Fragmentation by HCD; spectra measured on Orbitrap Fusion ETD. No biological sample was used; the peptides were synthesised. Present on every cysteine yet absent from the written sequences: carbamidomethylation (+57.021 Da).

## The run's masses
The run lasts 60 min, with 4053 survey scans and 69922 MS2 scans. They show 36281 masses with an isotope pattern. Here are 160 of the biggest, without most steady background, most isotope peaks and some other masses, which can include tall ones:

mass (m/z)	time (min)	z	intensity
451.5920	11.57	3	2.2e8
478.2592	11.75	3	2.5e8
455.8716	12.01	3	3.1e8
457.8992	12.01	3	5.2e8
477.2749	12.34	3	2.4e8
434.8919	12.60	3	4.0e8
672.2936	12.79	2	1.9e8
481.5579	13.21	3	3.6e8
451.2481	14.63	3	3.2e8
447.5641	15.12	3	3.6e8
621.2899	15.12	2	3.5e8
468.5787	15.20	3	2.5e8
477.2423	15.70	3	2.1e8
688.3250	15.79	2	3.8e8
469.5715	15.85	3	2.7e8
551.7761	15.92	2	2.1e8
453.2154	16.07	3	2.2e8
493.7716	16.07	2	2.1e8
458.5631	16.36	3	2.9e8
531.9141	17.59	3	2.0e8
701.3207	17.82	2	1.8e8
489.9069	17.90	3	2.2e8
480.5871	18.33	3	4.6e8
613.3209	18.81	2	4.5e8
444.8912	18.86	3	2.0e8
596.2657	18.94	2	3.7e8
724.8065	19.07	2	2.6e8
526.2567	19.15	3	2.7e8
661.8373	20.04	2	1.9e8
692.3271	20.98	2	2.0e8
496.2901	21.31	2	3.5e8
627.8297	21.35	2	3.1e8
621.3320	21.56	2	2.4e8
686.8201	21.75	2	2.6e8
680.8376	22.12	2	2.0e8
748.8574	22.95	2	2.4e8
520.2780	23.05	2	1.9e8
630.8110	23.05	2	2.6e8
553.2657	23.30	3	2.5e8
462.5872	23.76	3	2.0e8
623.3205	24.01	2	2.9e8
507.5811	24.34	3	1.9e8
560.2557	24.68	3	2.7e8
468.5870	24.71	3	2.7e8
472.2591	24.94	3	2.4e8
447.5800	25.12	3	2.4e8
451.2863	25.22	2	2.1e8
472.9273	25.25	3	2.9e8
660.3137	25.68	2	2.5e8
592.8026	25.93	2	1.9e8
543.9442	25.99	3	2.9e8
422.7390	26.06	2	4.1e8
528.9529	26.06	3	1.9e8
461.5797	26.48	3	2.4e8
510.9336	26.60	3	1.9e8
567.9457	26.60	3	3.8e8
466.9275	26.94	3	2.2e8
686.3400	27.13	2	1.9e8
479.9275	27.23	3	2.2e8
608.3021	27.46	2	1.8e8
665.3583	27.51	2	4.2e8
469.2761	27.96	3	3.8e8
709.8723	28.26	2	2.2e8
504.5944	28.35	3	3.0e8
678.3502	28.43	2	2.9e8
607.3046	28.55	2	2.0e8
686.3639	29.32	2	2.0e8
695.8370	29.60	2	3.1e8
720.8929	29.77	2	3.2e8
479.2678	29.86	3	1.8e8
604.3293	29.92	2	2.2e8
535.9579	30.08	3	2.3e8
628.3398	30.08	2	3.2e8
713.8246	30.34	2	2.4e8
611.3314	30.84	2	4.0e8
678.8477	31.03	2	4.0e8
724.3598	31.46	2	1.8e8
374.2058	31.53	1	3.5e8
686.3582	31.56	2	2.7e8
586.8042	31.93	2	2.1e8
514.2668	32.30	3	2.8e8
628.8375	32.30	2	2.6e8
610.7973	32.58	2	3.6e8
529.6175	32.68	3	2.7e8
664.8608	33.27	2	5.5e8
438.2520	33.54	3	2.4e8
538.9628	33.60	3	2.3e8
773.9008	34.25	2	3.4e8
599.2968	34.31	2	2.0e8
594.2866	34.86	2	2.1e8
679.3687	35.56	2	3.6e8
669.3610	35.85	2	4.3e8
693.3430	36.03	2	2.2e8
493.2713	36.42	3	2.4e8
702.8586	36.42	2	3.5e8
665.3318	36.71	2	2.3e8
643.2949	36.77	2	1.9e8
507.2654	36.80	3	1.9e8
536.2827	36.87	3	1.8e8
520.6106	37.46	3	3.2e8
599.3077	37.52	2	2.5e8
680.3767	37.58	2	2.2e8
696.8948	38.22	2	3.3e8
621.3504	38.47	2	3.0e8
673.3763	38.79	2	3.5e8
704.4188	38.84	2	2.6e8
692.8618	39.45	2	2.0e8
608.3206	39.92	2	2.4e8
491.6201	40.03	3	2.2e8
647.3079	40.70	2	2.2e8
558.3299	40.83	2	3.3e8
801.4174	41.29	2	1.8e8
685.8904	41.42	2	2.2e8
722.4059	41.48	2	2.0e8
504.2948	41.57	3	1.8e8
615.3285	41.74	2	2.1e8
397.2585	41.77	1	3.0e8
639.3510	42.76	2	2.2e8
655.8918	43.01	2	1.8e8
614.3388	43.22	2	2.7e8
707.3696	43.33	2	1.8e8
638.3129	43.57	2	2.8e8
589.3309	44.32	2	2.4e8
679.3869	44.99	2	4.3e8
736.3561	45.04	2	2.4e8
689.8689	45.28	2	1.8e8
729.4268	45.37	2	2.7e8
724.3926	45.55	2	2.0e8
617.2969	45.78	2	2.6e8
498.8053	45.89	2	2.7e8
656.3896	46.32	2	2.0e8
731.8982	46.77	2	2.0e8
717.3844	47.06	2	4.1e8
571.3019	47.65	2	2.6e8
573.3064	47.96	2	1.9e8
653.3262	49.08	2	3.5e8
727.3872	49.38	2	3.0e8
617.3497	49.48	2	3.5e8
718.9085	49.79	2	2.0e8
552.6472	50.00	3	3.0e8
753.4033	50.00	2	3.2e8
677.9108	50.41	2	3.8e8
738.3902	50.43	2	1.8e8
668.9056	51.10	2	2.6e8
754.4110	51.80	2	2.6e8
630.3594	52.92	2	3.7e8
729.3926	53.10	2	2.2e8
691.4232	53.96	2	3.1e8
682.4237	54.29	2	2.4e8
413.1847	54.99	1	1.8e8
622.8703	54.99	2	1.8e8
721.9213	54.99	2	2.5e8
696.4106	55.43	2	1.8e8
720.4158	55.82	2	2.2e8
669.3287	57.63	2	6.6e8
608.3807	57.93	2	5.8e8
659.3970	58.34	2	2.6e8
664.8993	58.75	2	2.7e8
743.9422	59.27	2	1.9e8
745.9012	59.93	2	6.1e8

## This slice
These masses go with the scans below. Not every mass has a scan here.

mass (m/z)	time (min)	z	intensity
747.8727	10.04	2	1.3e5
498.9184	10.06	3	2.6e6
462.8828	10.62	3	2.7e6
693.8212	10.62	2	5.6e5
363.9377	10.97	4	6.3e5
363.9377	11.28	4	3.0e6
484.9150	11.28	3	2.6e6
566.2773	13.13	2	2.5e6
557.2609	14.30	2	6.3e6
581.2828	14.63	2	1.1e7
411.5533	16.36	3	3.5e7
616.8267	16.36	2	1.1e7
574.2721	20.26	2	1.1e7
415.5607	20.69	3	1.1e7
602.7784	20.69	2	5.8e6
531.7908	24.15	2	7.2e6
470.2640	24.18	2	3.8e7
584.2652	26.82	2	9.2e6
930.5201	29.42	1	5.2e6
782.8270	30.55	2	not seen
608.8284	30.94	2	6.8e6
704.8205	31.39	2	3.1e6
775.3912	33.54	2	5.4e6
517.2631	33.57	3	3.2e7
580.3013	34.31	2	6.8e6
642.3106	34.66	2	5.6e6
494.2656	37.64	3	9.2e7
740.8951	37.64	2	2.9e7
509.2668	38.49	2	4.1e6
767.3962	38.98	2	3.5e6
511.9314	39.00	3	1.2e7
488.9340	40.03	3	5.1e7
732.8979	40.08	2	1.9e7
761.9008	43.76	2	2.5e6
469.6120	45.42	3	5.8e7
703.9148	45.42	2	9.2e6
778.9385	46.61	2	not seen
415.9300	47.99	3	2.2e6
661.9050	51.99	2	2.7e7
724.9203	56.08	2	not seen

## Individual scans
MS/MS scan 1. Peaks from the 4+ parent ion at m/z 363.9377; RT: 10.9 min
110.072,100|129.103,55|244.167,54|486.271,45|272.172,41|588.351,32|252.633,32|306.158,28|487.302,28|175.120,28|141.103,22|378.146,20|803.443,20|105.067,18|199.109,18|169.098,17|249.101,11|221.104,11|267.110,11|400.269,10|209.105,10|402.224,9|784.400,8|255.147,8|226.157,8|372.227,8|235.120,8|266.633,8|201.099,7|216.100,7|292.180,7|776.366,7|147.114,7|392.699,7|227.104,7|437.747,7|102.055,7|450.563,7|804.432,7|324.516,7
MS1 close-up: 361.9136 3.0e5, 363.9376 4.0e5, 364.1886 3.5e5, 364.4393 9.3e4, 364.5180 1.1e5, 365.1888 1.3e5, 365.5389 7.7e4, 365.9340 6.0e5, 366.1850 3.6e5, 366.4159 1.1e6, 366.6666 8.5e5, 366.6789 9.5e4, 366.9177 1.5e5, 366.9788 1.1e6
Peak identities: y1 (175.120), y2 (272.172), y3 (400.269), y4 (487.302), y5 (588.351), y7 (803.443), y7++ (402.224), y8++ (437.747), y9++ (486.271), y9+++ (324.516), b2 (216.100), y2-NH3 (255.147), int. PA-CO (141.103), int. PA (169.098), int. KP (226.157), int. HP (235.120), int. EH-H2O (249.101), int. EH (267.110), int. HPA (306.158), E immonium (102.055), H immonium (110.072)
Proposed sequence: SQEHPASQTSKPR (very high, 99%)

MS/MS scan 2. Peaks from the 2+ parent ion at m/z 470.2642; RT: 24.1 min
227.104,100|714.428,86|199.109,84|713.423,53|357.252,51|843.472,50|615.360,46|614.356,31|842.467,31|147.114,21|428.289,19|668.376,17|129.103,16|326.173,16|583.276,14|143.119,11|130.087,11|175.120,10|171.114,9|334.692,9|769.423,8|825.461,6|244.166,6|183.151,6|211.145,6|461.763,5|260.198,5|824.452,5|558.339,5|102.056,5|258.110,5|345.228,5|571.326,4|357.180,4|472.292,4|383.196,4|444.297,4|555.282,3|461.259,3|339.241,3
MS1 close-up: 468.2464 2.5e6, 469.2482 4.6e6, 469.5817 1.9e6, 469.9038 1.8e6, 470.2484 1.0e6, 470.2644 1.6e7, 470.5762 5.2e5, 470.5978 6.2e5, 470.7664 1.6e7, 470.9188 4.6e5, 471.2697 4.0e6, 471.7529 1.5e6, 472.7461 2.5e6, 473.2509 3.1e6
Peak identities: y1 (147.114), y2 (260.198), y3 (357.252), y4 (428.289), y6 (614.356), y7 (713.423), y8 (842.467), b2 (227.104), b3 (326.173), b4 (383.196), b6 (583.276), y1-H2O (129.103), y1-NH3 (130.087), y3-H2O (339.241), y8-H2O (824.452), a2 (199.109), a6 (555.282), parent-H2O++ (461.259), int. PL-CO (183.151), int. PL (211.145), int. GEA (258.110), int. VGEA (357.180), E immonium (102.056)
Proposed sequence: PEVGEAPLK (very high, 99%)

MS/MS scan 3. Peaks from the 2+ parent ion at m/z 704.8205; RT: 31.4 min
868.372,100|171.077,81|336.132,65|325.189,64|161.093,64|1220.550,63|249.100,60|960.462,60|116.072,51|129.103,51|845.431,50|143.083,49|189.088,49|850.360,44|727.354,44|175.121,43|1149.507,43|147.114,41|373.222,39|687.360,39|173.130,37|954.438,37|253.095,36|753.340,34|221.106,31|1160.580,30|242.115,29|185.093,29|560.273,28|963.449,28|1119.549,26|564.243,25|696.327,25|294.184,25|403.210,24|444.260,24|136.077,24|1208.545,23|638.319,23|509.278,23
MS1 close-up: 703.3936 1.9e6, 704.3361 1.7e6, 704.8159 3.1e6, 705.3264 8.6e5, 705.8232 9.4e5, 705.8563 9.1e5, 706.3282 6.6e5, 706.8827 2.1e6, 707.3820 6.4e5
Peak identities: -
Proposed sequence: not identified

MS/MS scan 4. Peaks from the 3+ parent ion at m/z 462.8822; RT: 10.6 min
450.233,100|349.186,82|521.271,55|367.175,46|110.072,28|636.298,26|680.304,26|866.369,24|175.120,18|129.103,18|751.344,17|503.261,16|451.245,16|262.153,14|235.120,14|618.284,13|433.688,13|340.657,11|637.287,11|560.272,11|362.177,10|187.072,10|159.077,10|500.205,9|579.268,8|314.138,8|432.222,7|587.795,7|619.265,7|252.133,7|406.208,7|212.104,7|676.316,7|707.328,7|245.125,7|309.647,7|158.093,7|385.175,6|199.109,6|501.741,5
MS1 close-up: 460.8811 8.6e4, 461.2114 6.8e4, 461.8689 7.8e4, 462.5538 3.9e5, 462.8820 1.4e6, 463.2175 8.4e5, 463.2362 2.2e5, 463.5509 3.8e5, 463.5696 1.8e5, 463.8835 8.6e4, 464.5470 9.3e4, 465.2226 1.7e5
Peak identities: y1 (175.120), y2 (262.153), y3 (349.186), y4 (450.233), y5 (521.271), y6 (636.298), y11++ (579.268), b3 (367.175), b6 (680.304), b6++ (340.657), b7 (751.344), b8 (866.369), b8++ (433.688), y1-NH3 (158.093), y2-NH3 (245.125), y4-H2O (432.222), y5-H2O (503.261), y5-H2O++ (252.133), y6-H2O (618.284), y6-H2O++ (309.647), b2-H2O (212.104), int. DA-CO (159.077), int. DA (187.072), int. PT (199.109), int. HP (235.120), int. PTD (314.138), int. PTDA (385.175), int. PTDAN[Deamidated] (500.205), H immonium (110.072)
Proposed sequence: TQHPTDAN[Deamidated]ATSSR (very high, 99%)

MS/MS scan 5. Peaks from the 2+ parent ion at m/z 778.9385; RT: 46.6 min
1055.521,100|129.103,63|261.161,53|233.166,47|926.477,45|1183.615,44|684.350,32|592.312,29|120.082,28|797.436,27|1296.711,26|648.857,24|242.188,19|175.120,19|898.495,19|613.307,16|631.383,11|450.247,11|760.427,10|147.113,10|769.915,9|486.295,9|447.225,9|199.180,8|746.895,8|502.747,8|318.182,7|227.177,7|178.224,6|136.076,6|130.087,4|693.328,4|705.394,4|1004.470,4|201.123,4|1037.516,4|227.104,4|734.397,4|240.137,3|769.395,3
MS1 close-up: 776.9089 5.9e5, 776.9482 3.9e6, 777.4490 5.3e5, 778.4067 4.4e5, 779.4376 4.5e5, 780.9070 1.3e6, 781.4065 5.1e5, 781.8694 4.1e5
Peak identities: y1 (175.120), y3 (450.247), y4 (613.307), y5 (684.350), y6 (797.436), y7 (926.477), y8 (1055.521), y9 (1183.615), y9++ (592.312), y10 (1296.711), y10++ (648.857), y11++ (705.394), b2 (261.161), b5 (631.383), b6 (760.427), y8-H2O (1037.516), a2 (233.166), int. LL-CO (199.180), int. LL (227.177), int. LK (242.188), F immonium (120.082), Y immonium (136.076)
Proposed sequence: FLLKEELAYFQR (high, 90%)

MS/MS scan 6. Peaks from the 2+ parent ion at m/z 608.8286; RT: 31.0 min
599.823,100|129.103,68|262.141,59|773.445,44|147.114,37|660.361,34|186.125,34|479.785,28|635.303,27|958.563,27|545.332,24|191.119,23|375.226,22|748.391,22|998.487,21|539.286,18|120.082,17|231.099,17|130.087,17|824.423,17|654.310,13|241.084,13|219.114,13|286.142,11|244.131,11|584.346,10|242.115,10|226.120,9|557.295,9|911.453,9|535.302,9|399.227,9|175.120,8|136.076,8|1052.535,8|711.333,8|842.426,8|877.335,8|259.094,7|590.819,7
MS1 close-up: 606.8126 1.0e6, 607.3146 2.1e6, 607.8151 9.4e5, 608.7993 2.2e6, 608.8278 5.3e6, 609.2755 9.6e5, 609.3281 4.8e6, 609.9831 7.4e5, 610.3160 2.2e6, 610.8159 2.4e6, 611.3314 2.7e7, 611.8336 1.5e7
Peak identities: y1 (147.114), y2 (262.141), y3 (375.226), y5 (545.332), y6 (660.361), y7 (773.445), y9 (958.563), y9++ (479.785), b2 (259.094), b5 (557.295), b8 (842.426), y1-H2O (129.103), y1-NH3 (130.087), y2-H2O (244.131), y10-H2O++ (535.302), b2-H2O (241.084), b5-H2O (539.286), b6-H2O (654.310), b7-H2O (711.333), b8-H2O (824.423), b10-H2O (1052.535), a2 (231.099), parent-H2O++ (599.823), int. GK (186.125), int. IDG (286.142), int. IDGI (399.227)
Proposed sequence: EEGKIDGIIDK (very high, 99%)

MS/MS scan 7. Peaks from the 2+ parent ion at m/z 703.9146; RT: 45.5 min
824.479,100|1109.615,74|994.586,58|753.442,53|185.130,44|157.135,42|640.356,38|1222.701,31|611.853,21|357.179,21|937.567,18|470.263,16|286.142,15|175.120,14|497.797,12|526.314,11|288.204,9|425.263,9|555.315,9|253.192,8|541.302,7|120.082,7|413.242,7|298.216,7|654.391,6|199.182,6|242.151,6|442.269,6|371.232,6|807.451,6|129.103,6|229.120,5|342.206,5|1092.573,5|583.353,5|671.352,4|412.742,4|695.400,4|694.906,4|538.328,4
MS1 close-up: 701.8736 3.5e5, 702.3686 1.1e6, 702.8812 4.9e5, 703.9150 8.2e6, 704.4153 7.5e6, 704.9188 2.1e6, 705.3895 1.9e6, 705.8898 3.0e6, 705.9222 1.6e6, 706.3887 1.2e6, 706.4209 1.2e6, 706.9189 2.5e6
Peak identities: y1 (175.120), y2 (288.204), y3 (425.263), y4 (526.314), y5 (640.356), y6 (753.442), y7 (824.479), y7++ (412.742), y8 (937.567), y9 (994.586), y9++ (497.797), y10 (1109.615), y10++ (555.315), y11 (1222.701), y11++ (611.853), b2 (185.130), b3 (298.216), b4 (413.242), b5 (470.263), b6 (583.353), b7 (654.391), y7-NH3 (807.451), a2 (157.135), a5 (442.269), parent-H2O++ (694.906), parent-NH3++ (695.400), int. LD (229.120), int. GLA (242.151), int. LDG (286.142), int. LLD (342.206), int. DGLA (357.179)
Proposed sequence: ALLDGLALNTHLR (very high, 99%)

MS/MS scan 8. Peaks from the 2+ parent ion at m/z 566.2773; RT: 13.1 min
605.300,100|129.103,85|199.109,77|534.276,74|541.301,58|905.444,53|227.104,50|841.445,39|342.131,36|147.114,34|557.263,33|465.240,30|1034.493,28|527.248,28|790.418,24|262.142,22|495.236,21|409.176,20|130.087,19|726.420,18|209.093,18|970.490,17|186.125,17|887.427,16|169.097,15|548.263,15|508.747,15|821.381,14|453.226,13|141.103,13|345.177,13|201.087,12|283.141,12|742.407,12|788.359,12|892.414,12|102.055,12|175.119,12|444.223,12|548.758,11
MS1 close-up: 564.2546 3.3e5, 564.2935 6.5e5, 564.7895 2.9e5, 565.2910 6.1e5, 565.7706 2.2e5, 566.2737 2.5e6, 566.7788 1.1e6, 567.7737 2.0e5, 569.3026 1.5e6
Peak identities: y1 (147.114), y2 (262.142), y3 (409.176), y5 (605.300), y7 (790.418), y8 (905.444), y8++ (453.226), y9 (1034.493), b2 (227.104), b3 (342.131), b5 (527.248), y1-H2O (129.103), y1-NH3 (130.087), y3-CH4SO (345.177), y5-CH4SO (541.301), y7-CH4SO (726.420), y8-CH4SO (841.445), y8-H2O (887.427), y8-H2O++ (444.223), y9-CH4SO (970.490), y9-H2O++ (508.747), b2-H2O (209.093), a2 (199.109), parent-CH4SO++ (534.276), parent-H2O++ (557.263), int. GK (186.125), E immonium (102.055)
Proposed sequence: PEDGKPVM[Oxidation]DK (very high, 99%)

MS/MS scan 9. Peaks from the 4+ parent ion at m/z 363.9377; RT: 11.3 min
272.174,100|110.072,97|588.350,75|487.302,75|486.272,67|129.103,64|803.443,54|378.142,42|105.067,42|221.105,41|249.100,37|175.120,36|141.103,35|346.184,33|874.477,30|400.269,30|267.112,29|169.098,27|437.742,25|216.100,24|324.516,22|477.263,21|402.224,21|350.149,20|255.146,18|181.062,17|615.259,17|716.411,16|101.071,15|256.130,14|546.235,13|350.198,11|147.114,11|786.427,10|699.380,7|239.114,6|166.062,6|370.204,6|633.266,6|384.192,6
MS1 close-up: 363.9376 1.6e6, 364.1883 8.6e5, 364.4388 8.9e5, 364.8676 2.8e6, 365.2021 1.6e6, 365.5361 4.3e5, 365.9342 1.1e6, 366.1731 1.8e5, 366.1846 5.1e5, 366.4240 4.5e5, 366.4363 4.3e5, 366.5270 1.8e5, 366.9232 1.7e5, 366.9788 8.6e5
Same precursor as scan 1 and at about the same time. The peaks in common include that scan's y3, y4, y5, y7, y7++, y8++, y9++ and y9+++.
Peak identities: y1 (175.120), y2 (272.174), y3 (400.269), y4 (487.302), y5 (588.350), y6 (716.411), y7 (803.443), y7++ (402.224), y8 (874.477), y8++ (437.742), y9++ (486.272), y9+++ (324.516), y10+++ (370.204), b2 (216.100), y2-NH3 (255.146), y6-NH3 (699.380), y6-NH3++ (350.198), y9-H2O++ (477.263), b6-NH3 (633.266), int. PA-CO (141.103), int. PA (169.098), int. EH-CO (239.114), int. EH-H2O (249.100), int. PAS (256.130), int. EH (267.112), int. PASQ (384.192), Q immonium (101.071), H immonium (110.072)
Proposed sequence: SQEHPASQTSKPR (very high, 99%)

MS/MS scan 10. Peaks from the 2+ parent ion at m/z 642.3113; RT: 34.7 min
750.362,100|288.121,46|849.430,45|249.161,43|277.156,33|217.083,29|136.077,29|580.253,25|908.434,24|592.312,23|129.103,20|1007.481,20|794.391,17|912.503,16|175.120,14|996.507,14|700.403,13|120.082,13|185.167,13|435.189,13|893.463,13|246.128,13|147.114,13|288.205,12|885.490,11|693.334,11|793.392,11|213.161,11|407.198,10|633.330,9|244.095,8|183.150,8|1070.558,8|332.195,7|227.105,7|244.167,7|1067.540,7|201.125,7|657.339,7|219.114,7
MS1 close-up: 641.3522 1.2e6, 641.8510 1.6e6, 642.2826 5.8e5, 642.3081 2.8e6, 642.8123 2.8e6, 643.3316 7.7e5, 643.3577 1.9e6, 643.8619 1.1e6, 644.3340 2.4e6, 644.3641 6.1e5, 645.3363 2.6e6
Peak identities: y1 (175.120), y5 (580.253), y6 (693.334), y7 (750.362), y8 (849.430), y9 (996.507), y10 (1067.540), b2 (217.083), b3 (288.121), b4 (435.189), a4 (407.198), int. LS (201.125), int. AF (219.114), F immonium (120.082)
Proposed sequence: TDAFVGLSTCGR (very high, 99%)

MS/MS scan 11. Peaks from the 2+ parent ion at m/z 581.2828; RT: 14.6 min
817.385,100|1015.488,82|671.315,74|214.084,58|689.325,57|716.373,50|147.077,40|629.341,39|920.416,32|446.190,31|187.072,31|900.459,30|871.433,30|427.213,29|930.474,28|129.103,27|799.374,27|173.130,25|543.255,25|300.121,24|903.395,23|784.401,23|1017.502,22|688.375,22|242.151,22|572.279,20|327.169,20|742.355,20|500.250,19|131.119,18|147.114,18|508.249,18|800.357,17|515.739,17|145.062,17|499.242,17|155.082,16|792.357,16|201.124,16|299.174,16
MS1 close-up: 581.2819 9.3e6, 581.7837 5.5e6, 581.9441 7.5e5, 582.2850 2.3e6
Peak identities: y2 (147.077), y5 (446.190), y7 (689.325), y8 (817.385), y9 (930.474), y10 (1017.502), b2 (145.062), b6 (629.341), b7 (716.373), b9 (900.459), b10 (1015.488), b10++ (508.249), y7-H2O (671.315), y8-H2O (799.374), y8-NH3 (800.357), y10-H2O++ (500.250), b3-H2O (214.084), b4-H2O (327.169), b10-H2O++ (499.242), a7 (688.375), parent-H2O++ (572.279), int. SL-CO (173.130), int. DA (187.072), int. SL (201.124), int. LQ (242.151), int. PSD (300.121)
Proposed sequence: GSSLQRSPSDAG (very high, 99%)

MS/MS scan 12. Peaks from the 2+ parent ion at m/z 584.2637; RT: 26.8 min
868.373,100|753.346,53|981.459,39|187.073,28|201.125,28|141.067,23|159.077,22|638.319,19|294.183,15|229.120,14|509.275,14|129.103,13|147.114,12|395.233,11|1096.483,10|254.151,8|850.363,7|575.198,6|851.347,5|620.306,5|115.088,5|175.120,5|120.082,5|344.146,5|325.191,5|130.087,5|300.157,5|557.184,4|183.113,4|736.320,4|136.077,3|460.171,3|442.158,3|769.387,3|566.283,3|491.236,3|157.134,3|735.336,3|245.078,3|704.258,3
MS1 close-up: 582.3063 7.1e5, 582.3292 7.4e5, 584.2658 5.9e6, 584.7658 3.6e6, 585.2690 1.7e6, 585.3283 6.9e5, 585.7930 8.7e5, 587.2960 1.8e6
Peak identities: y1 (147.114), y2 (294.183), y3 (395.233), y4 (509.275), y5 (638.319), y6 (753.346), y7 (868.373), y8 (981.459), y8++ (491.236), b2 (187.073), b3 (300.157), y1-H2O (129.103), y1-NH3 (130.087), y5-H2O (620.306), y6-H2O (735.336), y6-NH3 (736.320), y7-H2O (850.363), y7-NH3 (851.347), a2 (159.077), int. LD-CO (201.125), int. LD (229.120), int. DE (245.078), int. LDD (344.146), int. DENT (460.171), F immonium (120.082)
Proposed sequence: DALDDENTFK (very high, 99%)

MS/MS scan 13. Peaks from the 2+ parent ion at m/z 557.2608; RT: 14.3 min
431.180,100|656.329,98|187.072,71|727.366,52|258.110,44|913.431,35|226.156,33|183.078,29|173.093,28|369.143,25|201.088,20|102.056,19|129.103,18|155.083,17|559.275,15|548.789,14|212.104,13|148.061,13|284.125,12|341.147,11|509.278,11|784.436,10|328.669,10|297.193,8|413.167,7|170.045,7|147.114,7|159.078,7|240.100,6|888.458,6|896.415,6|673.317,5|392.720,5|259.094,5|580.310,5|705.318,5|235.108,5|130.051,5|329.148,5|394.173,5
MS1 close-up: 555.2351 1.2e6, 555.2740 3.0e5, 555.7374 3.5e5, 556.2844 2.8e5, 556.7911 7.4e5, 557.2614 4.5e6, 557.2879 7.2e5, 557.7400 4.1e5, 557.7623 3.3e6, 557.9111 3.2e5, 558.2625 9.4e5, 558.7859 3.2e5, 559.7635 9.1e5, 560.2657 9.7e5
Peak identities: y1 (148.061), y4 (431.180), y5 (559.275), y6 (656.329), y6++ (328.669), y7 (727.366), y9 (913.431), b2 (201.088), b3 (258.110), y1-H2O (130.051), y2-H2O (259.094), y4-H2O (413.167), b2-H2O (183.078), b3-H2O (240.100), b4-H2O (369.143), a1 (102.056), a2 (173.093), int. PG (155.083), int. GE-CO (159.078), int. GE (187.072), int. PK (226.156), int. PGE (284.125), int. APK (297.193), int. AGEA (329.148), int. PKPGE (509.278)
Proposed sequence: EAGEAPKPGEE (very high, 99%)

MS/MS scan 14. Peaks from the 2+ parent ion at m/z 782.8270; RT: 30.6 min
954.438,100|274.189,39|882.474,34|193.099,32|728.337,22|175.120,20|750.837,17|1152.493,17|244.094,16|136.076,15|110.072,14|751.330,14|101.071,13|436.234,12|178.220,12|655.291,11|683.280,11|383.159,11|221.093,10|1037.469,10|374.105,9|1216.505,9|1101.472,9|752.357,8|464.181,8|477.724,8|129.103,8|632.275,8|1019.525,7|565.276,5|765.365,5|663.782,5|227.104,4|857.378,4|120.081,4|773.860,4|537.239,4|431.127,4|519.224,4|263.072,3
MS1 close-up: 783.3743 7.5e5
Peak identities: y1 (175.120), y3 (436.234), y4 (565.276), y5 (728.337), y6 (857.378), y7 (954.438), y7++ (477.724), y8 (1101.472), y9 (1216.505), b2 (221.093), b4 (464.181), y8-CH4SO (1037.469), y9-CH4SO (1152.493), y10-H2O++ (663.782), a2 (193.099), parent-CH4SO++ (750.837), int. PE (227.104), int. QD (244.094), int. DM[Oxidation] (263.072), Q immonium (101.071), F immonium (120.081), Y immonium (136.076), parent-CH4SO++ 13C (751.330)
Proposed sequence: GYQDM[Oxidation]PEYENFR (very high, 99%)

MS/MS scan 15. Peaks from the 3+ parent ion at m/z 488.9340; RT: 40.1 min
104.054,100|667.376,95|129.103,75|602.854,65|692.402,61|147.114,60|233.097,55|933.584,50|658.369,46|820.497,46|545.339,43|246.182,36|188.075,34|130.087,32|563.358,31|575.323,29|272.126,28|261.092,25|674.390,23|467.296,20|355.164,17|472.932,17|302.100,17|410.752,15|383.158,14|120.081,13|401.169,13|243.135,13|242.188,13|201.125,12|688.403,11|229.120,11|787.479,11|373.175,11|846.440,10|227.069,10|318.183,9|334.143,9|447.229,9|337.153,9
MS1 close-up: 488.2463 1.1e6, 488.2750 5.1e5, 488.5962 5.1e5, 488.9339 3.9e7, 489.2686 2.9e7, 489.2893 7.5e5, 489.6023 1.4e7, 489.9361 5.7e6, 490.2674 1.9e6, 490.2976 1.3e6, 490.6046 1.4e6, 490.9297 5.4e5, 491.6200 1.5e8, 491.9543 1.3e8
Peak identities: y1 (147.114), y2 (246.182), y5 (563.358), y6 (692.402), y7 (820.497), y7++ (410.752), y8 (933.584), y8++ (467.296), y10++ (545.339), y11++ (602.854), y12++ (667.376), b2 (261.092), y1-H2O (129.103), y1-NH3 (130.087), y6-H2O (674.390), y12-H2O++ (658.369), a2 (233.097), int. LK (242.188), int. DGV (272.126), int. EDG (302.100), int. GFL (318.183), int. EGF (334.143), int. EDGV (401.169), int. EGFL (447.229), M immonium (104.054), F immonium (120.081)
Proposed sequence: MEDGVLKEGFLVK (very high, 99%)

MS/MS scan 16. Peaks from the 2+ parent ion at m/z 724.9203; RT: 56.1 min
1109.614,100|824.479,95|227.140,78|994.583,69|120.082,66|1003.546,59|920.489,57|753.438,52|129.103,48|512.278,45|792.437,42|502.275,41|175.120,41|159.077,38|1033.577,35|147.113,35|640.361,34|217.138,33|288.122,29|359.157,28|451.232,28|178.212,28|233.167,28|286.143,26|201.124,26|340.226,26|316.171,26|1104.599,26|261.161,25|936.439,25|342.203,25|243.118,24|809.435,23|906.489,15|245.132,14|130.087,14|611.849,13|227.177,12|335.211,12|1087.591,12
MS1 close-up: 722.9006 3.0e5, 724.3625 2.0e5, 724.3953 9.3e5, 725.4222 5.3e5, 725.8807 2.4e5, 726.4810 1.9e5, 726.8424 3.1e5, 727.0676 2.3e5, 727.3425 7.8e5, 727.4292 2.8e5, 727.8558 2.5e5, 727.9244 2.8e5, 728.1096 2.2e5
Against scan 7, this peptide measures about 42.01 Da heavier. Recurring here: scan 7's y1, y5, y6, y7, y9, y10 and y11++. Shifted by that mass: that scan's b2 to 227.140, b3 to 340.226, b5 to 512.278.
Peak identities: y1 (175.120), y5 (640.361), y6 (753.438), y7 (824.479), y9 (994.583), y10 (1109.614), y11++ (611.849), b2 (227.140), b3 (340.226), b5 (512.278), b9-NH3 (906.489), int. LDG (286.143), int. LLD (342.203)
Proposed sequence: [Acetyl]-ALLDGLALNTHLR (moderate, 80%)

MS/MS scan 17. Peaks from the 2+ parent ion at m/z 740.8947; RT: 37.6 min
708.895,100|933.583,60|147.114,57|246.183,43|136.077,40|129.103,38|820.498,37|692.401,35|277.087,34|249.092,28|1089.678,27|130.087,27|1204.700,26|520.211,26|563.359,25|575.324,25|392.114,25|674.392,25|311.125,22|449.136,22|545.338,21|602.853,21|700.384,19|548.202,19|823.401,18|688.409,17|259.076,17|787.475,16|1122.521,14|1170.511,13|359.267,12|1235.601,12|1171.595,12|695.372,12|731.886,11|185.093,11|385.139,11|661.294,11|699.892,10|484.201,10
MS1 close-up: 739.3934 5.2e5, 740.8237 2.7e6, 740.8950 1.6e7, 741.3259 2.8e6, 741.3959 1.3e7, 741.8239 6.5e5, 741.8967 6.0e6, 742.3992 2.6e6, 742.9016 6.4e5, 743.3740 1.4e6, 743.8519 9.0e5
Relative to scan 15, this peptide measures about 15.99 Da heavier. Shared peaks include scan 15's y1, y2, y5, y6, y7, y8, y10++ and y11++. Shifted by that mass: that scan's b2 to 277.087.
Peak identities: y1 (147.114), y2 (246.183), y3 (359.267), y5 (563.359), y6 (692.401), y7 (820.498), y8 (933.583), y10 (1089.678), y10++ (545.338), y11 (1204.700), y11++ (602.853), b2 (277.087), b3 (392.114), b4 (449.136), b5 (548.202), b6 (661.294), b10 (1122.521), b11 (1235.601), y1-H2O (129.103), y1-NH3 (130.087), y6-H2O (674.392), b2-H2O (259.076), b4-CH4SO (385.139), b5-CH4SO (484.201), b11-CH4SO (1171.595), a2 (249.092), a5 (520.211), parent-CH4SO++ (708.895), parent-H2O++ (731.886)
Proposed sequence: M[Oxidation]EDGVLKEGFLVK (very high, 99%)

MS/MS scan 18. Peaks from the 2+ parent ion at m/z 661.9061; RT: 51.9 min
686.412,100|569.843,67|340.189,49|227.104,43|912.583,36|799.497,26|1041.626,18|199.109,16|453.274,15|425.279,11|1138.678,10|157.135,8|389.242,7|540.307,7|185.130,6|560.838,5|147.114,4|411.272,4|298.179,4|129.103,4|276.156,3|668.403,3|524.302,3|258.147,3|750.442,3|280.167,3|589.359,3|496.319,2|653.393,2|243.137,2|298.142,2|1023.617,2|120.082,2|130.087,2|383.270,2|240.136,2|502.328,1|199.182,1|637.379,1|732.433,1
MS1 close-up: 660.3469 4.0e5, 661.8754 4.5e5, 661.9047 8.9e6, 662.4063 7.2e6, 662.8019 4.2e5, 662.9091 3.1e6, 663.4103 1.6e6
Peak identities: y1 (147.114), y2 (276.156), y3 (389.242), y4 (502.328), y5 (589.359), y6 (686.412), y7 (799.497), y8 (912.583), y9 (1041.626), y10 (1138.678), y10++ (569.843), b2 (185.130), y1-H2O (129.103), y1-NH3 (130.087), y2-H2O (258.147), y6-H2O (668.403), y9-H2O (1023.617), y10-H2O++ (560.838), a2 (157.135), parent-NH3++ (653.393), int. PE-CO (199.109), int. PE (227.104), int. EL (243.137), int. IPS-H2O (280.167), int. APE (298.142), int. IPS (298.179), int. PEL (340.189), int. PELI (453.274), int. PSILE (540.307)
Proposed sequence: LAPELIPSILEK (very high, 99%)

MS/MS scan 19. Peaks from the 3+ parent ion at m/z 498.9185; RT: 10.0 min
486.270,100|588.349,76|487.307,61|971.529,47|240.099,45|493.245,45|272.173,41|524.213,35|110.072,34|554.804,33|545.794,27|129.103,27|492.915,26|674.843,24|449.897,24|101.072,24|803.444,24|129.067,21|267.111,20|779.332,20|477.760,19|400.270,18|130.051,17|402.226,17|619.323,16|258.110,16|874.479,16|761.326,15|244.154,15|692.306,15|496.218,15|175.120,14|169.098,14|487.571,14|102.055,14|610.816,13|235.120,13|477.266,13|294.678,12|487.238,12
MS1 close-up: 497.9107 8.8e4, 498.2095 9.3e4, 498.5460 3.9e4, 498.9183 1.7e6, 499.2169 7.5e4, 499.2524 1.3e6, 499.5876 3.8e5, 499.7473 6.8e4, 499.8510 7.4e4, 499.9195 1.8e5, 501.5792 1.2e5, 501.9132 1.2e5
Against scan 1, this peptide measures about 42.01 Da heavier. Recurring here: that scan's y1, y2, y3, y4, y5, y7, y7++ and y9++. Moved by the same mass: that scan's b2 to 258.110.
Peak identities: y1 (175.120), y2 (272.173), y3 (400.270), y4 (487.307), y4++ (244.154), y5 (588.349), y5++ (294.678), y7 (803.444), y7++ (402.226), y8 (874.479), y9 (971.529), y9++ (486.270), y10++ (554.804), y11++ (619.323), b1 (130.051), b2 (258.110), b4 (524.213), b6 (692.306), b7 (779.332), y9-H2O++ (477.266), y9-NH3++ (477.760), y10-H2O++ (545.794), y12-NH3++ (674.843), b2-H2O (240.099), b7-H2O (761.326), b9-NH3++ (496.218), a1 (102.055), parent-H2O+++ (492.915), parent-NH3+++ (493.245), int. PA (169.098), int. HP (235.120), int. EH (267.111), Q immonium (101.072), H immonium (110.072)
Proposed sequence: [Acetyl]-SQEHPASQTSKPR (high, 90%)

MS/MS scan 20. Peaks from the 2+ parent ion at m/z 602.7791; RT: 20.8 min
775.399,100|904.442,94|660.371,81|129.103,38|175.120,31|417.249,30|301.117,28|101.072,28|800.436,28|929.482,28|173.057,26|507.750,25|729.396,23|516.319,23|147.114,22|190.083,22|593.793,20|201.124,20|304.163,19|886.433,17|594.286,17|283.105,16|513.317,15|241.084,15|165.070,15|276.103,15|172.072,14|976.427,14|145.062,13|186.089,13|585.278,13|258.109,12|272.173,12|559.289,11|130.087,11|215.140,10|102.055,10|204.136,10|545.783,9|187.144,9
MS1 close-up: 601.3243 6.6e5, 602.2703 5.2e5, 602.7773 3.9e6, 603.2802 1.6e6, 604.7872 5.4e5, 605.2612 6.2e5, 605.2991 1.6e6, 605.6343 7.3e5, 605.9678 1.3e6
Peak identities: y1 (175.120), y2 (304.163), y3 (417.249), y4 (516.319), y6 (660.371), y7 (775.399), y8 (904.442), b2 (173.057), b3 (301.117), y8-H2O (886.433), y9-H2O++ (507.750), b3-H2O (283.105), a2 (145.062), int. GQ (186.089), int. QE (258.109), Q immonium (101.072), E immonium (102.055)
Proposed sequence: DGQEDGSVIER (very high, 98%)

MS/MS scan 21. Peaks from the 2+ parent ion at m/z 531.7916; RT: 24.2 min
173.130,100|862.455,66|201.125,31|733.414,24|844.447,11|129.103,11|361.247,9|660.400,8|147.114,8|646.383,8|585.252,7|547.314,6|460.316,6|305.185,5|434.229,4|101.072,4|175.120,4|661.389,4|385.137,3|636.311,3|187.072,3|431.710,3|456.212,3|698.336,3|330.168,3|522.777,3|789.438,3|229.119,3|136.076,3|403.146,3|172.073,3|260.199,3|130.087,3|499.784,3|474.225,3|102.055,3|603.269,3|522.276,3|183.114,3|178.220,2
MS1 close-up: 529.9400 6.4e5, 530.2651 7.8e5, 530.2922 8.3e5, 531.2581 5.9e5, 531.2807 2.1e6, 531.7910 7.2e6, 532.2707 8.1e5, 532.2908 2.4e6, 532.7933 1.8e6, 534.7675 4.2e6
Peak identities: y1 (147.114), y2 (260.199), y3 (361.247), y4 (460.316), y6 (646.383), y7 (733.414), y8 (862.455), b2 (201.125), b3 (330.168), b5 (474.225), b6 (603.269), y1-H2O (129.103), y1-NH3 (130.087), y8-H2O (844.447), b2-H2O (183.114), b5-H2O (456.212), b6-H2O (585.252), a2 (173.130), int. GE (187.072), int. VE (229.119), int. ESGE (403.146), E immonium (102.055)
Proposed sequence: TVESGEVTIK (very high, 99%)

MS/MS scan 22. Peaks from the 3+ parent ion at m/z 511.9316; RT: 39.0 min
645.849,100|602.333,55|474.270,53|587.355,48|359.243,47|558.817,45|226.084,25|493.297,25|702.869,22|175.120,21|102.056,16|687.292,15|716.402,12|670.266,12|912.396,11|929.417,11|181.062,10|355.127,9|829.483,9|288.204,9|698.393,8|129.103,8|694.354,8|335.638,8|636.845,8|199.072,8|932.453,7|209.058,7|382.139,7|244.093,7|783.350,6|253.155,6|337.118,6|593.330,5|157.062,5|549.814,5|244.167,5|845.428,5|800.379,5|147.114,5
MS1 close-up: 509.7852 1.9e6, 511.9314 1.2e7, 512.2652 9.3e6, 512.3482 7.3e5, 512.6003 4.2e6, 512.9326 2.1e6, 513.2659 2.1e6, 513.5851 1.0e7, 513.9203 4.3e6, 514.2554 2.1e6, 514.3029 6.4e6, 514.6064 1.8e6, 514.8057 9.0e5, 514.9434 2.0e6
Peak identities: y1 (175.120), y2 (288.204), y3 (359.243), y4 (474.270), y5 (587.355), y6 (716.402), y7 (829.483), y8++ (493.297), y9++ (558.817), y10++ (602.333), y11++ (645.849), y12++ (702.869), b2 (244.093), y6-H2O (698.393), y9-H2O++ (549.814), y10-H2O++ (593.330), y11-H2O++ (636.845), y12-NH3++ (694.354), b2-H2O (226.084), b6-H2O (687.292), b7-H2O (800.379), b8-H2O (929.417), a1 (102.056)
Proposed sequence: ENSSMRLELDALR (very high, 99%)

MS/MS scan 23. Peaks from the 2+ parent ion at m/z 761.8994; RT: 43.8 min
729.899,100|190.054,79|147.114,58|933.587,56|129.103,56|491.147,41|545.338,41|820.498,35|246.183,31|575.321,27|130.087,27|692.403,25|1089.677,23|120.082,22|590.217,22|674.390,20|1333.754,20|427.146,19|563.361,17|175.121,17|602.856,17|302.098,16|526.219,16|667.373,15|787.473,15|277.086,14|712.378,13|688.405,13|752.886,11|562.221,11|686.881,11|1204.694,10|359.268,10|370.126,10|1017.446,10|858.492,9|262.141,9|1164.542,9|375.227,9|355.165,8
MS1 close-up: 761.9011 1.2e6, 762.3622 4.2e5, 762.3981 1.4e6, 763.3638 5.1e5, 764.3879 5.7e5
Compared with scan 17, the neutral mass is about 42.01 Da heavier. The peaks in common include scan 17's y5, y6, y7, y8, y10, y10++, y11 and y11++. Moved by the same mass: that scan's b4 to 491.147, b5 to 590.217, b10 to 1164.542.
Peak identities: y1 (147.114), y2 (246.183), y3 (359.268), y5 (563.361), y6 (692.403), y7 (820.498), y8 (933.587), y10 (1089.677), y10++ (545.338), y11 (1204.694), y11++ (602.856), y12 (1333.754), y12++ (667.373), b1 (190.054), b4 (491.147), b5 (590.217), b9 (1017.446), b10 (1164.542), y1-H2O (129.103), y1-NH3 (130.087), y6-H2O (674.390), b3-CH4SO (370.126), b4-CH4SO (427.146), b5-CH4SO (526.219), a5 (562.221), parent-CH4SO++ (729.899), parent-H2O++ (752.886), int. EDG (302.098), F immonium (120.082)
Proposed sequence: [Acetyl]-M[Oxidation]EDGVLKEGFLVK (very high, 99%)

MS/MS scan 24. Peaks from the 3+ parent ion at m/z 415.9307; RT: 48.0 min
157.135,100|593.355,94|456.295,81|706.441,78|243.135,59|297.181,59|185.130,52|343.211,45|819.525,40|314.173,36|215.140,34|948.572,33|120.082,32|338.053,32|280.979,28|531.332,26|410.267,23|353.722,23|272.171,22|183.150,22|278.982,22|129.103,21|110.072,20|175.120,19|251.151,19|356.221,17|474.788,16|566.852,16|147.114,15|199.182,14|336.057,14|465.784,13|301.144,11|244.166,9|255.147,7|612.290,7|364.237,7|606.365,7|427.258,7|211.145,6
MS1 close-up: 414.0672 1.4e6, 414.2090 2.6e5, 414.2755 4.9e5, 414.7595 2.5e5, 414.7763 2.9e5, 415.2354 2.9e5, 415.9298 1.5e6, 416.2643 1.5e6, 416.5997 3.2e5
Peak identities: y1 (175.120), y2 (272.171), y3 (343.211), y4 (456.295), y5 (593.355), y5++ (297.181), y6 (706.441), y6++ (353.722), y7 (819.525), y7++ (410.267), y9++ (531.332), b2 (185.130), b3 (314.173), b4 (427.258), y2-NH3 (255.147), a2 (157.135), int. LE-CO (215.140), int. LE (243.135), int. LH (251.151), int. LEL (356.221), int. ILH (364.237), H immonium (110.072)
Proposed sequence: ALELILHLAPR (very high, 99%)

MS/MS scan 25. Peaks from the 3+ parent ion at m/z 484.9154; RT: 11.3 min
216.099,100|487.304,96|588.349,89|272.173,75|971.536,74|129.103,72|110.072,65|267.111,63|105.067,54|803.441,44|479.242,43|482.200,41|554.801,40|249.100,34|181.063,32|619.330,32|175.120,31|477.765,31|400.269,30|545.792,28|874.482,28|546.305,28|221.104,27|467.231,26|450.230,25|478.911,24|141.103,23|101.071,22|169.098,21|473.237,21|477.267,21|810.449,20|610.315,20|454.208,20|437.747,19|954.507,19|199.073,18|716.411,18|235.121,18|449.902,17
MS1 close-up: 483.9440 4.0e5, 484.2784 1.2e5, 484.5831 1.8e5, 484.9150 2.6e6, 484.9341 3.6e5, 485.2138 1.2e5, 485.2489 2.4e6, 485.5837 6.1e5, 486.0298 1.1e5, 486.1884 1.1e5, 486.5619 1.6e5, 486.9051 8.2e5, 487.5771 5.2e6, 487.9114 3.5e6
The same neutral mass as scan 1, at another charge and at about the same time. Shared peaks include scan 1's b2, y1, y2, y3, y4, y5, y7 and y8++.
Peak identities: y1 (175.120), y2 (272.173), y3 (400.269), y4 (487.304), y5 (588.349), y6 (716.411), y7 (803.441), y8 (874.482), y8++ (437.747), y9 (971.536), y10++ (554.801), y11++ (619.330), b2 (216.099), b4 (482.200), y9-NH3 (954.507), y9-H2O++ (477.267), y9-NH3++ (477.765), y10-H2O++ (545.792), y11-H2O++ (610.315), b2-NH3 (199.073), a4 (454.208), parent-H2O+++ (478.911), parent-NH3+++ (479.242), int. PA-CO (141.103), int. PA (169.098), int. HP (235.121), int. EH-H2O (249.100), int. EH (267.111), Q immonium (101.071), H immonium (110.072)
Proposed sequence: SQEHPASQTSKPR (very high, 99%)

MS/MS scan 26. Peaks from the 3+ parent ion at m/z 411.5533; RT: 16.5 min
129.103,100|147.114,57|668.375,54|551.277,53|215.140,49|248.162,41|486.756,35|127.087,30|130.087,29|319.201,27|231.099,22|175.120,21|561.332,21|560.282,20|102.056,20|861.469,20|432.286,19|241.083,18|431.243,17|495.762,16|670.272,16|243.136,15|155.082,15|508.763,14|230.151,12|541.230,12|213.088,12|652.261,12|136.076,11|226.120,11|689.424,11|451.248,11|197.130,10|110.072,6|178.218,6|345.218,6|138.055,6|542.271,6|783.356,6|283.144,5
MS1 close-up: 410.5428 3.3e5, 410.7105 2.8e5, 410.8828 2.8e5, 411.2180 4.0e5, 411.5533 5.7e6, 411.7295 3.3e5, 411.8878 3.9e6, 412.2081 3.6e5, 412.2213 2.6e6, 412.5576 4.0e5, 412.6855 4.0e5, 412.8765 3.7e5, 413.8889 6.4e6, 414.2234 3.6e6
Peak identities: y1 (147.114), y2 (248.162), y3 (319.201), y4 (432.286), y5 (561.332), y6 (689.424), y6++ (345.218), y8 (861.469), y8++ (431.243), y9++ (495.762), y10++ (560.282), b2 (243.136), y1-H2O (129.103), y1-NH3 (130.087), y2-H2O (230.151), y9-H2O++ (486.756), y10-H2O++ (551.277), b7-H2O (783.356), a2 (215.140), E immonium (102.056)
Proposed sequence: IEEGDKEIATK (very high, 99%)

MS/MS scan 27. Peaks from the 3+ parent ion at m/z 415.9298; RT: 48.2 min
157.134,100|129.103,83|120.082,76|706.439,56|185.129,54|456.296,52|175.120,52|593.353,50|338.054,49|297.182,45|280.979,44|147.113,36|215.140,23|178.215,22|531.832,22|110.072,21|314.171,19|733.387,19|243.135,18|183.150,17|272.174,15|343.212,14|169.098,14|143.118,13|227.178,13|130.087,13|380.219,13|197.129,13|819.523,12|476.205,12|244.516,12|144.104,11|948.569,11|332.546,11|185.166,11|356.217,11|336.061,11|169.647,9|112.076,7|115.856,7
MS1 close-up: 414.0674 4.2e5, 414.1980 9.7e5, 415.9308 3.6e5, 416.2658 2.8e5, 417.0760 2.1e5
Same precursor as scan 24 and at about the same time. The peaks in common include that scan's y1, y2, y3, y4, y5, y5++, y6 and y7.
Peak identities: y1 (175.120), y2 (272.174), y3 (343.212), y4 (456.296), y5 (593.353), y5++ (297.182), y6 (706.439), y7 (819.523), b2 (185.129), b3 (314.171), a2 (157.134), int. AP (169.098), int. LE-CO (215.140), int. LI (227.178), int. LE (243.135), int. LEL (356.217), H immonium (110.072)
Proposed sequence: ALELILHLAPR (very high, 99%)

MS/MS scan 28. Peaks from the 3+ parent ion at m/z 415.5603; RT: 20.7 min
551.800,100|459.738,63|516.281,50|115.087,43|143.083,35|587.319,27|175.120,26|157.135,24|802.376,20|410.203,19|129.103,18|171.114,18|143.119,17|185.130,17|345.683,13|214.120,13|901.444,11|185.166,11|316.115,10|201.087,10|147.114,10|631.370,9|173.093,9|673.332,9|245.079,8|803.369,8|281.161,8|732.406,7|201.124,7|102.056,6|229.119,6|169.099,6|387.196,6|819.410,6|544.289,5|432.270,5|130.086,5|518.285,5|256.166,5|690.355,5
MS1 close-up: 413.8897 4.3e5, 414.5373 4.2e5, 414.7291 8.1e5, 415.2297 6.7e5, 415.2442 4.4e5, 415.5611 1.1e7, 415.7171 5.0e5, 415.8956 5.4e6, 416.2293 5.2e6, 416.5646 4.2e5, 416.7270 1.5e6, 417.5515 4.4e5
Peak identities: y1 (175.120), y3 (432.270), y4++ (281.161), y5 (690.355), y5++ (345.683), y6++ (410.203), y7++ (459.738), y8++ (516.281), y9++ (551.800), y10++ (587.319), b2 (143.083), b3 (214.120), y4-NH3 (544.289), y5-NH3 (673.332), y6-NH3 (802.376), y7-NH3 (901.444), a2 (115.087), int. AL-CO (157.135), int. AL (185.130), int. VE-CO (201.124), int. VE (229.119), int. AAL (256.166), int. ETR (387.196), E immonium (102.056), y6-NH3 13C (803.369)
Proposed sequence: AAALVEEETRR (very high, 99%)

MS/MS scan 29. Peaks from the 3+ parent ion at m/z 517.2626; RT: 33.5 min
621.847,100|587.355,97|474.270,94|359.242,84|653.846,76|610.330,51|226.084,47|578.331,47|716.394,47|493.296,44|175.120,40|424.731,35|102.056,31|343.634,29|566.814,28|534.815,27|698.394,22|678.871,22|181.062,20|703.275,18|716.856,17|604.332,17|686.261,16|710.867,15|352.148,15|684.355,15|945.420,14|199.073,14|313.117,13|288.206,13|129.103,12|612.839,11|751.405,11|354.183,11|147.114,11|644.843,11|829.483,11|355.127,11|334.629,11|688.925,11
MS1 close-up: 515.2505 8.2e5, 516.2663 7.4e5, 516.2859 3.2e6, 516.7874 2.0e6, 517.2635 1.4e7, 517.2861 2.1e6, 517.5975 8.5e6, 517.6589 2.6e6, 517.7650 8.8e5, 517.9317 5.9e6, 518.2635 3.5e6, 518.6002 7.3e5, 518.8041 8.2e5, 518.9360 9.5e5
Compared with scan 22, the neutral mass is about 15.99 Da heavier. Recurring here: that scan's y1, y2, y3, y4, y5, y6, y7 and y8++. Moved by the same mass, divided by the ion's charge: that scan's y9++ to 566.814, y10++ to 610.330, y11++ to 653.846, y12++ to 710.867.
Peak identities: y1 (175.120), y2 (288.206), y3 (359.242), y4 (474.270), y5 (587.355), y6 (716.394), y7 (829.483), y8++ (493.296), y9++ (566.814), y10++ (610.330), y11++ (653.846), y12++ (710.867), y6-H2O (698.394), y9-CH4SO++ (534.815), y10-CH4SO++ (578.331), y11-CH4SO++ (621.847), y11-H2O++ (644.843), y12-CH4SO++ (678.871), b2-H2O (226.084), b3-H2O (313.117), b6-H2O++ (352.148), b8-H2O (945.420), a1 (102.056)
Proposed sequence: ENSSM[Oxidation]RLELDALR (very high, 99%)

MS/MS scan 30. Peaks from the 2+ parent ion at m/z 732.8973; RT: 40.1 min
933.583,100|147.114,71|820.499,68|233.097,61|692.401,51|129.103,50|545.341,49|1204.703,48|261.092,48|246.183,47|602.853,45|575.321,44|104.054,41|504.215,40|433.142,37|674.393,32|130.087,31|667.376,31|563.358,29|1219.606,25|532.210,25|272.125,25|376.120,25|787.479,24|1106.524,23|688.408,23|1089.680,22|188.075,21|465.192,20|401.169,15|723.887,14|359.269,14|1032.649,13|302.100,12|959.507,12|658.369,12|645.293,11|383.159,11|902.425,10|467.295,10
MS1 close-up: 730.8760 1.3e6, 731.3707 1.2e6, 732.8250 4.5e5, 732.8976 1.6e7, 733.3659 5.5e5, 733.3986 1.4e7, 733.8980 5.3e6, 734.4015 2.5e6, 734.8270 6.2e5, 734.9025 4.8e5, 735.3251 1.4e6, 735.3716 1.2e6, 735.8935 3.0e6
The same neutral mass as scan 15, at another charge and at about the same time. Recurring here: scan 15's y5, y6, y7, y8, y8++, y10++, y11++ and y12++.
Peak identities: y1 (147.114), y2 (246.183), y3 (359.269), y5 (563.358), y6 (692.401), y7 (820.499), y8 (933.583), y8++ (467.295), y9 (1032.649), y10 (1089.680), y10++ (545.341), y11 (1204.703), y11++ (602.853), y12++ (667.376), b2 (261.092), b3 (376.120), b4 (433.142), b5 (532.210), b6 (645.293), b10 (1106.524), b11 (1219.606), y1-H2O (129.103), y1-NH3 (130.087), y6-H2O (674.393), y12-H2O++ (658.369), a2 (233.097), a5 (504.215), parent-H2O++ (723.887), int. DGV (272.125), int. EDG (302.100), int. EDGV (401.169), M immonium (104.054)
Proposed sequence: MEDGVLKEGFLVK (very high, 99%)

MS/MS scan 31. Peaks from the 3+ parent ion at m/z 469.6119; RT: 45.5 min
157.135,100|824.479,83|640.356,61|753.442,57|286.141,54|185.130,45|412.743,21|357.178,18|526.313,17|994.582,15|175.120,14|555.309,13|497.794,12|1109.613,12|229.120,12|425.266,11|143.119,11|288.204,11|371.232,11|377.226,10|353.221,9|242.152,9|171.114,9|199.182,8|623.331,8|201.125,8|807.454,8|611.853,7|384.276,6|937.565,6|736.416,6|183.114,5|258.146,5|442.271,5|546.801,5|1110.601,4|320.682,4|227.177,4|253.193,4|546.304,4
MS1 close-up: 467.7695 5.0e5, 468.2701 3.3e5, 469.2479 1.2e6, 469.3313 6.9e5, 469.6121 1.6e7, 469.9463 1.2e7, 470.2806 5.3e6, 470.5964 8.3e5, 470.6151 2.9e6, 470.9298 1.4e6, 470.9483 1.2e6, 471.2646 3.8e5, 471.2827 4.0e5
Same neutral mass as scan 7, in a different charge state and at about the same time. The peaks in common include scan 7's y7, y7++, y8, y9, y9++, y10, y10++ and y11++.
Peak identities: y1 (175.120), y2 (288.204), y3 (425.266), y4 (526.313), y5 (640.356), y5++ (320.682), y6 (753.442), y6++ (377.226), y7 (824.479), y7++ (412.743), y8 (937.565), y9 (994.582), y9++ (497.794), y10 (1109.613), y10++ (555.309), y11++ (611.853), b2 (185.130), y5-NH3 (623.331), y6-NH3 (736.416), y7-NH3 (807.454), y10-H2O++ (546.304), y10-NH3++ (546.801), a2 (157.135), int. GL-CO (143.119), int. GL (171.114), int. LL-CO (199.182), int. LD-CO (201.125), int. LL (227.177), int. LD (229.120), int. GLA (242.152), int. LDG (286.141), int. DGLA (357.178), y10 13C (1110.601)
Proposed sequence: ALLDGLALNTHLR (very high, 99%)

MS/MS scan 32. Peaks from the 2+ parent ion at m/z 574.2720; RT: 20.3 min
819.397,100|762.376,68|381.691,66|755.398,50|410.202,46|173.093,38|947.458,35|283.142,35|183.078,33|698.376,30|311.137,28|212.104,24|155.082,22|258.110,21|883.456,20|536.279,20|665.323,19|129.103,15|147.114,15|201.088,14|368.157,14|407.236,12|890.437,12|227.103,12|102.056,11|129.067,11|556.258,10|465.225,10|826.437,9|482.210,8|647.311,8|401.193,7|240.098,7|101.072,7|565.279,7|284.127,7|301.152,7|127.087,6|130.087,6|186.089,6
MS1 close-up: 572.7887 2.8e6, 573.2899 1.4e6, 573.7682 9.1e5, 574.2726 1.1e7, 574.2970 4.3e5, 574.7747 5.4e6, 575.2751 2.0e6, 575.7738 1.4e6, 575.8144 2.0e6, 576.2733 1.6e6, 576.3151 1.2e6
Peak identities: y1 (147.114), y3 (407.236), y4 (536.279), y5 (665.323), y6 (762.376), y6++ (381.691), y7 (819.397), y7++ (410.202), y8 (890.437), y9 (947.458), b2 (201.088), b3 (258.110), y1-H2O (129.103), y1-NH3 (130.087), y5-H2O (647.311), y6-CH4SO (698.376), y7-CH4SO (755.398), y7-H2O++ (401.193), y8-CH4SO (826.437), y9-CH4SO (883.456), b2-H2O (183.078), b3-H2O (240.098), b4-H2O (311.137), b5-H2O (368.157), a1 (102.056), a2 (173.093), int. AG-CO (101.072), int. GP-CO (127.087), int. AG (129.067), int. GP (155.082), int. GAG (186.089), int. PE (227.103), int. GAGP (283.142), int. GPE (284.127)
Proposed sequence: EAGAGPEEM[Oxidation]LK (very high, 99%)

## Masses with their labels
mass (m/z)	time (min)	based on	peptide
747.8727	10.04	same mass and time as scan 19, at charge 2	[Acetyl]-SQEHPASQTSKPR
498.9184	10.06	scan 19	[Acetyl]-SQEHPASQTSKPR
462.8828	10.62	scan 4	TQHPTDAN[Deamidated]ATSSR
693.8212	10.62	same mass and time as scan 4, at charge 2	TQHPTDAN[Deamidated]ATSSR
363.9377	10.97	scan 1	SQEHPASQTSKPR
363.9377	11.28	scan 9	SQEHPASQTSKPR
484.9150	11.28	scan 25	SQEHPASQTSKPR
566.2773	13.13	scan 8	PEDGKPVM[Oxidation]DK
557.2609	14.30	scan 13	EAGEAPKPGEE
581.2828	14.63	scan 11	GSSLQRSPSDAG
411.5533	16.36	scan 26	IEEGDKEIATK
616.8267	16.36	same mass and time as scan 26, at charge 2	IEEGDKEIATK
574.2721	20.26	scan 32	EAGAGPEEM[Oxidation]LK
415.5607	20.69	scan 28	AAALVEEETRR
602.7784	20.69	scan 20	DGQEDGSVIER
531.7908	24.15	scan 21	TVESGEVTIK
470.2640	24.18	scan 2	PEVGEAPLK
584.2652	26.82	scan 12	DALDDENTFK
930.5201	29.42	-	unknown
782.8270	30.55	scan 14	GYQDM[Oxidation]PEYENFR
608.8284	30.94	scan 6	EEGKIDGIIDK
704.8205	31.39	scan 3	unknown
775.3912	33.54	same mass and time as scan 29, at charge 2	ENSSM[Oxidation]RLELDALR
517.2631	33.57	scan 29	ENSSM[Oxidation]RLELDALR
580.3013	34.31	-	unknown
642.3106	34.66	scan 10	TDAFVGLSTCGR
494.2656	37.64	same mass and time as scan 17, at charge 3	M[Oxidation]EDGVLKEGFLVK
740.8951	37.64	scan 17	M[Oxidation]EDGVLKEGFLVK
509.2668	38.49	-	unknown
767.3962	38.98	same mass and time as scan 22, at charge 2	ENSSMRLELDALR
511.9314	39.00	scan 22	ENSSMRLELDALR
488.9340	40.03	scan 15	MEDGVLKEGFLVK
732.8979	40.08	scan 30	MEDGVLKEGFLVK
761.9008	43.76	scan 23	[Acetyl]-M[Oxidation]EDGVLKEGFLVK
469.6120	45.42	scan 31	ALLDGLALNTHLR
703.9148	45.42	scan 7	ALLDGLALNTHLR
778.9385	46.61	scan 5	FLLKEELAYFQR
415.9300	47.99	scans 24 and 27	ALELILHLAPR
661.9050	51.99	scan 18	LAPELIPSILEK
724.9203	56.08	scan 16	[Acetyl]-ALLDGLALNTHLR (uncertain)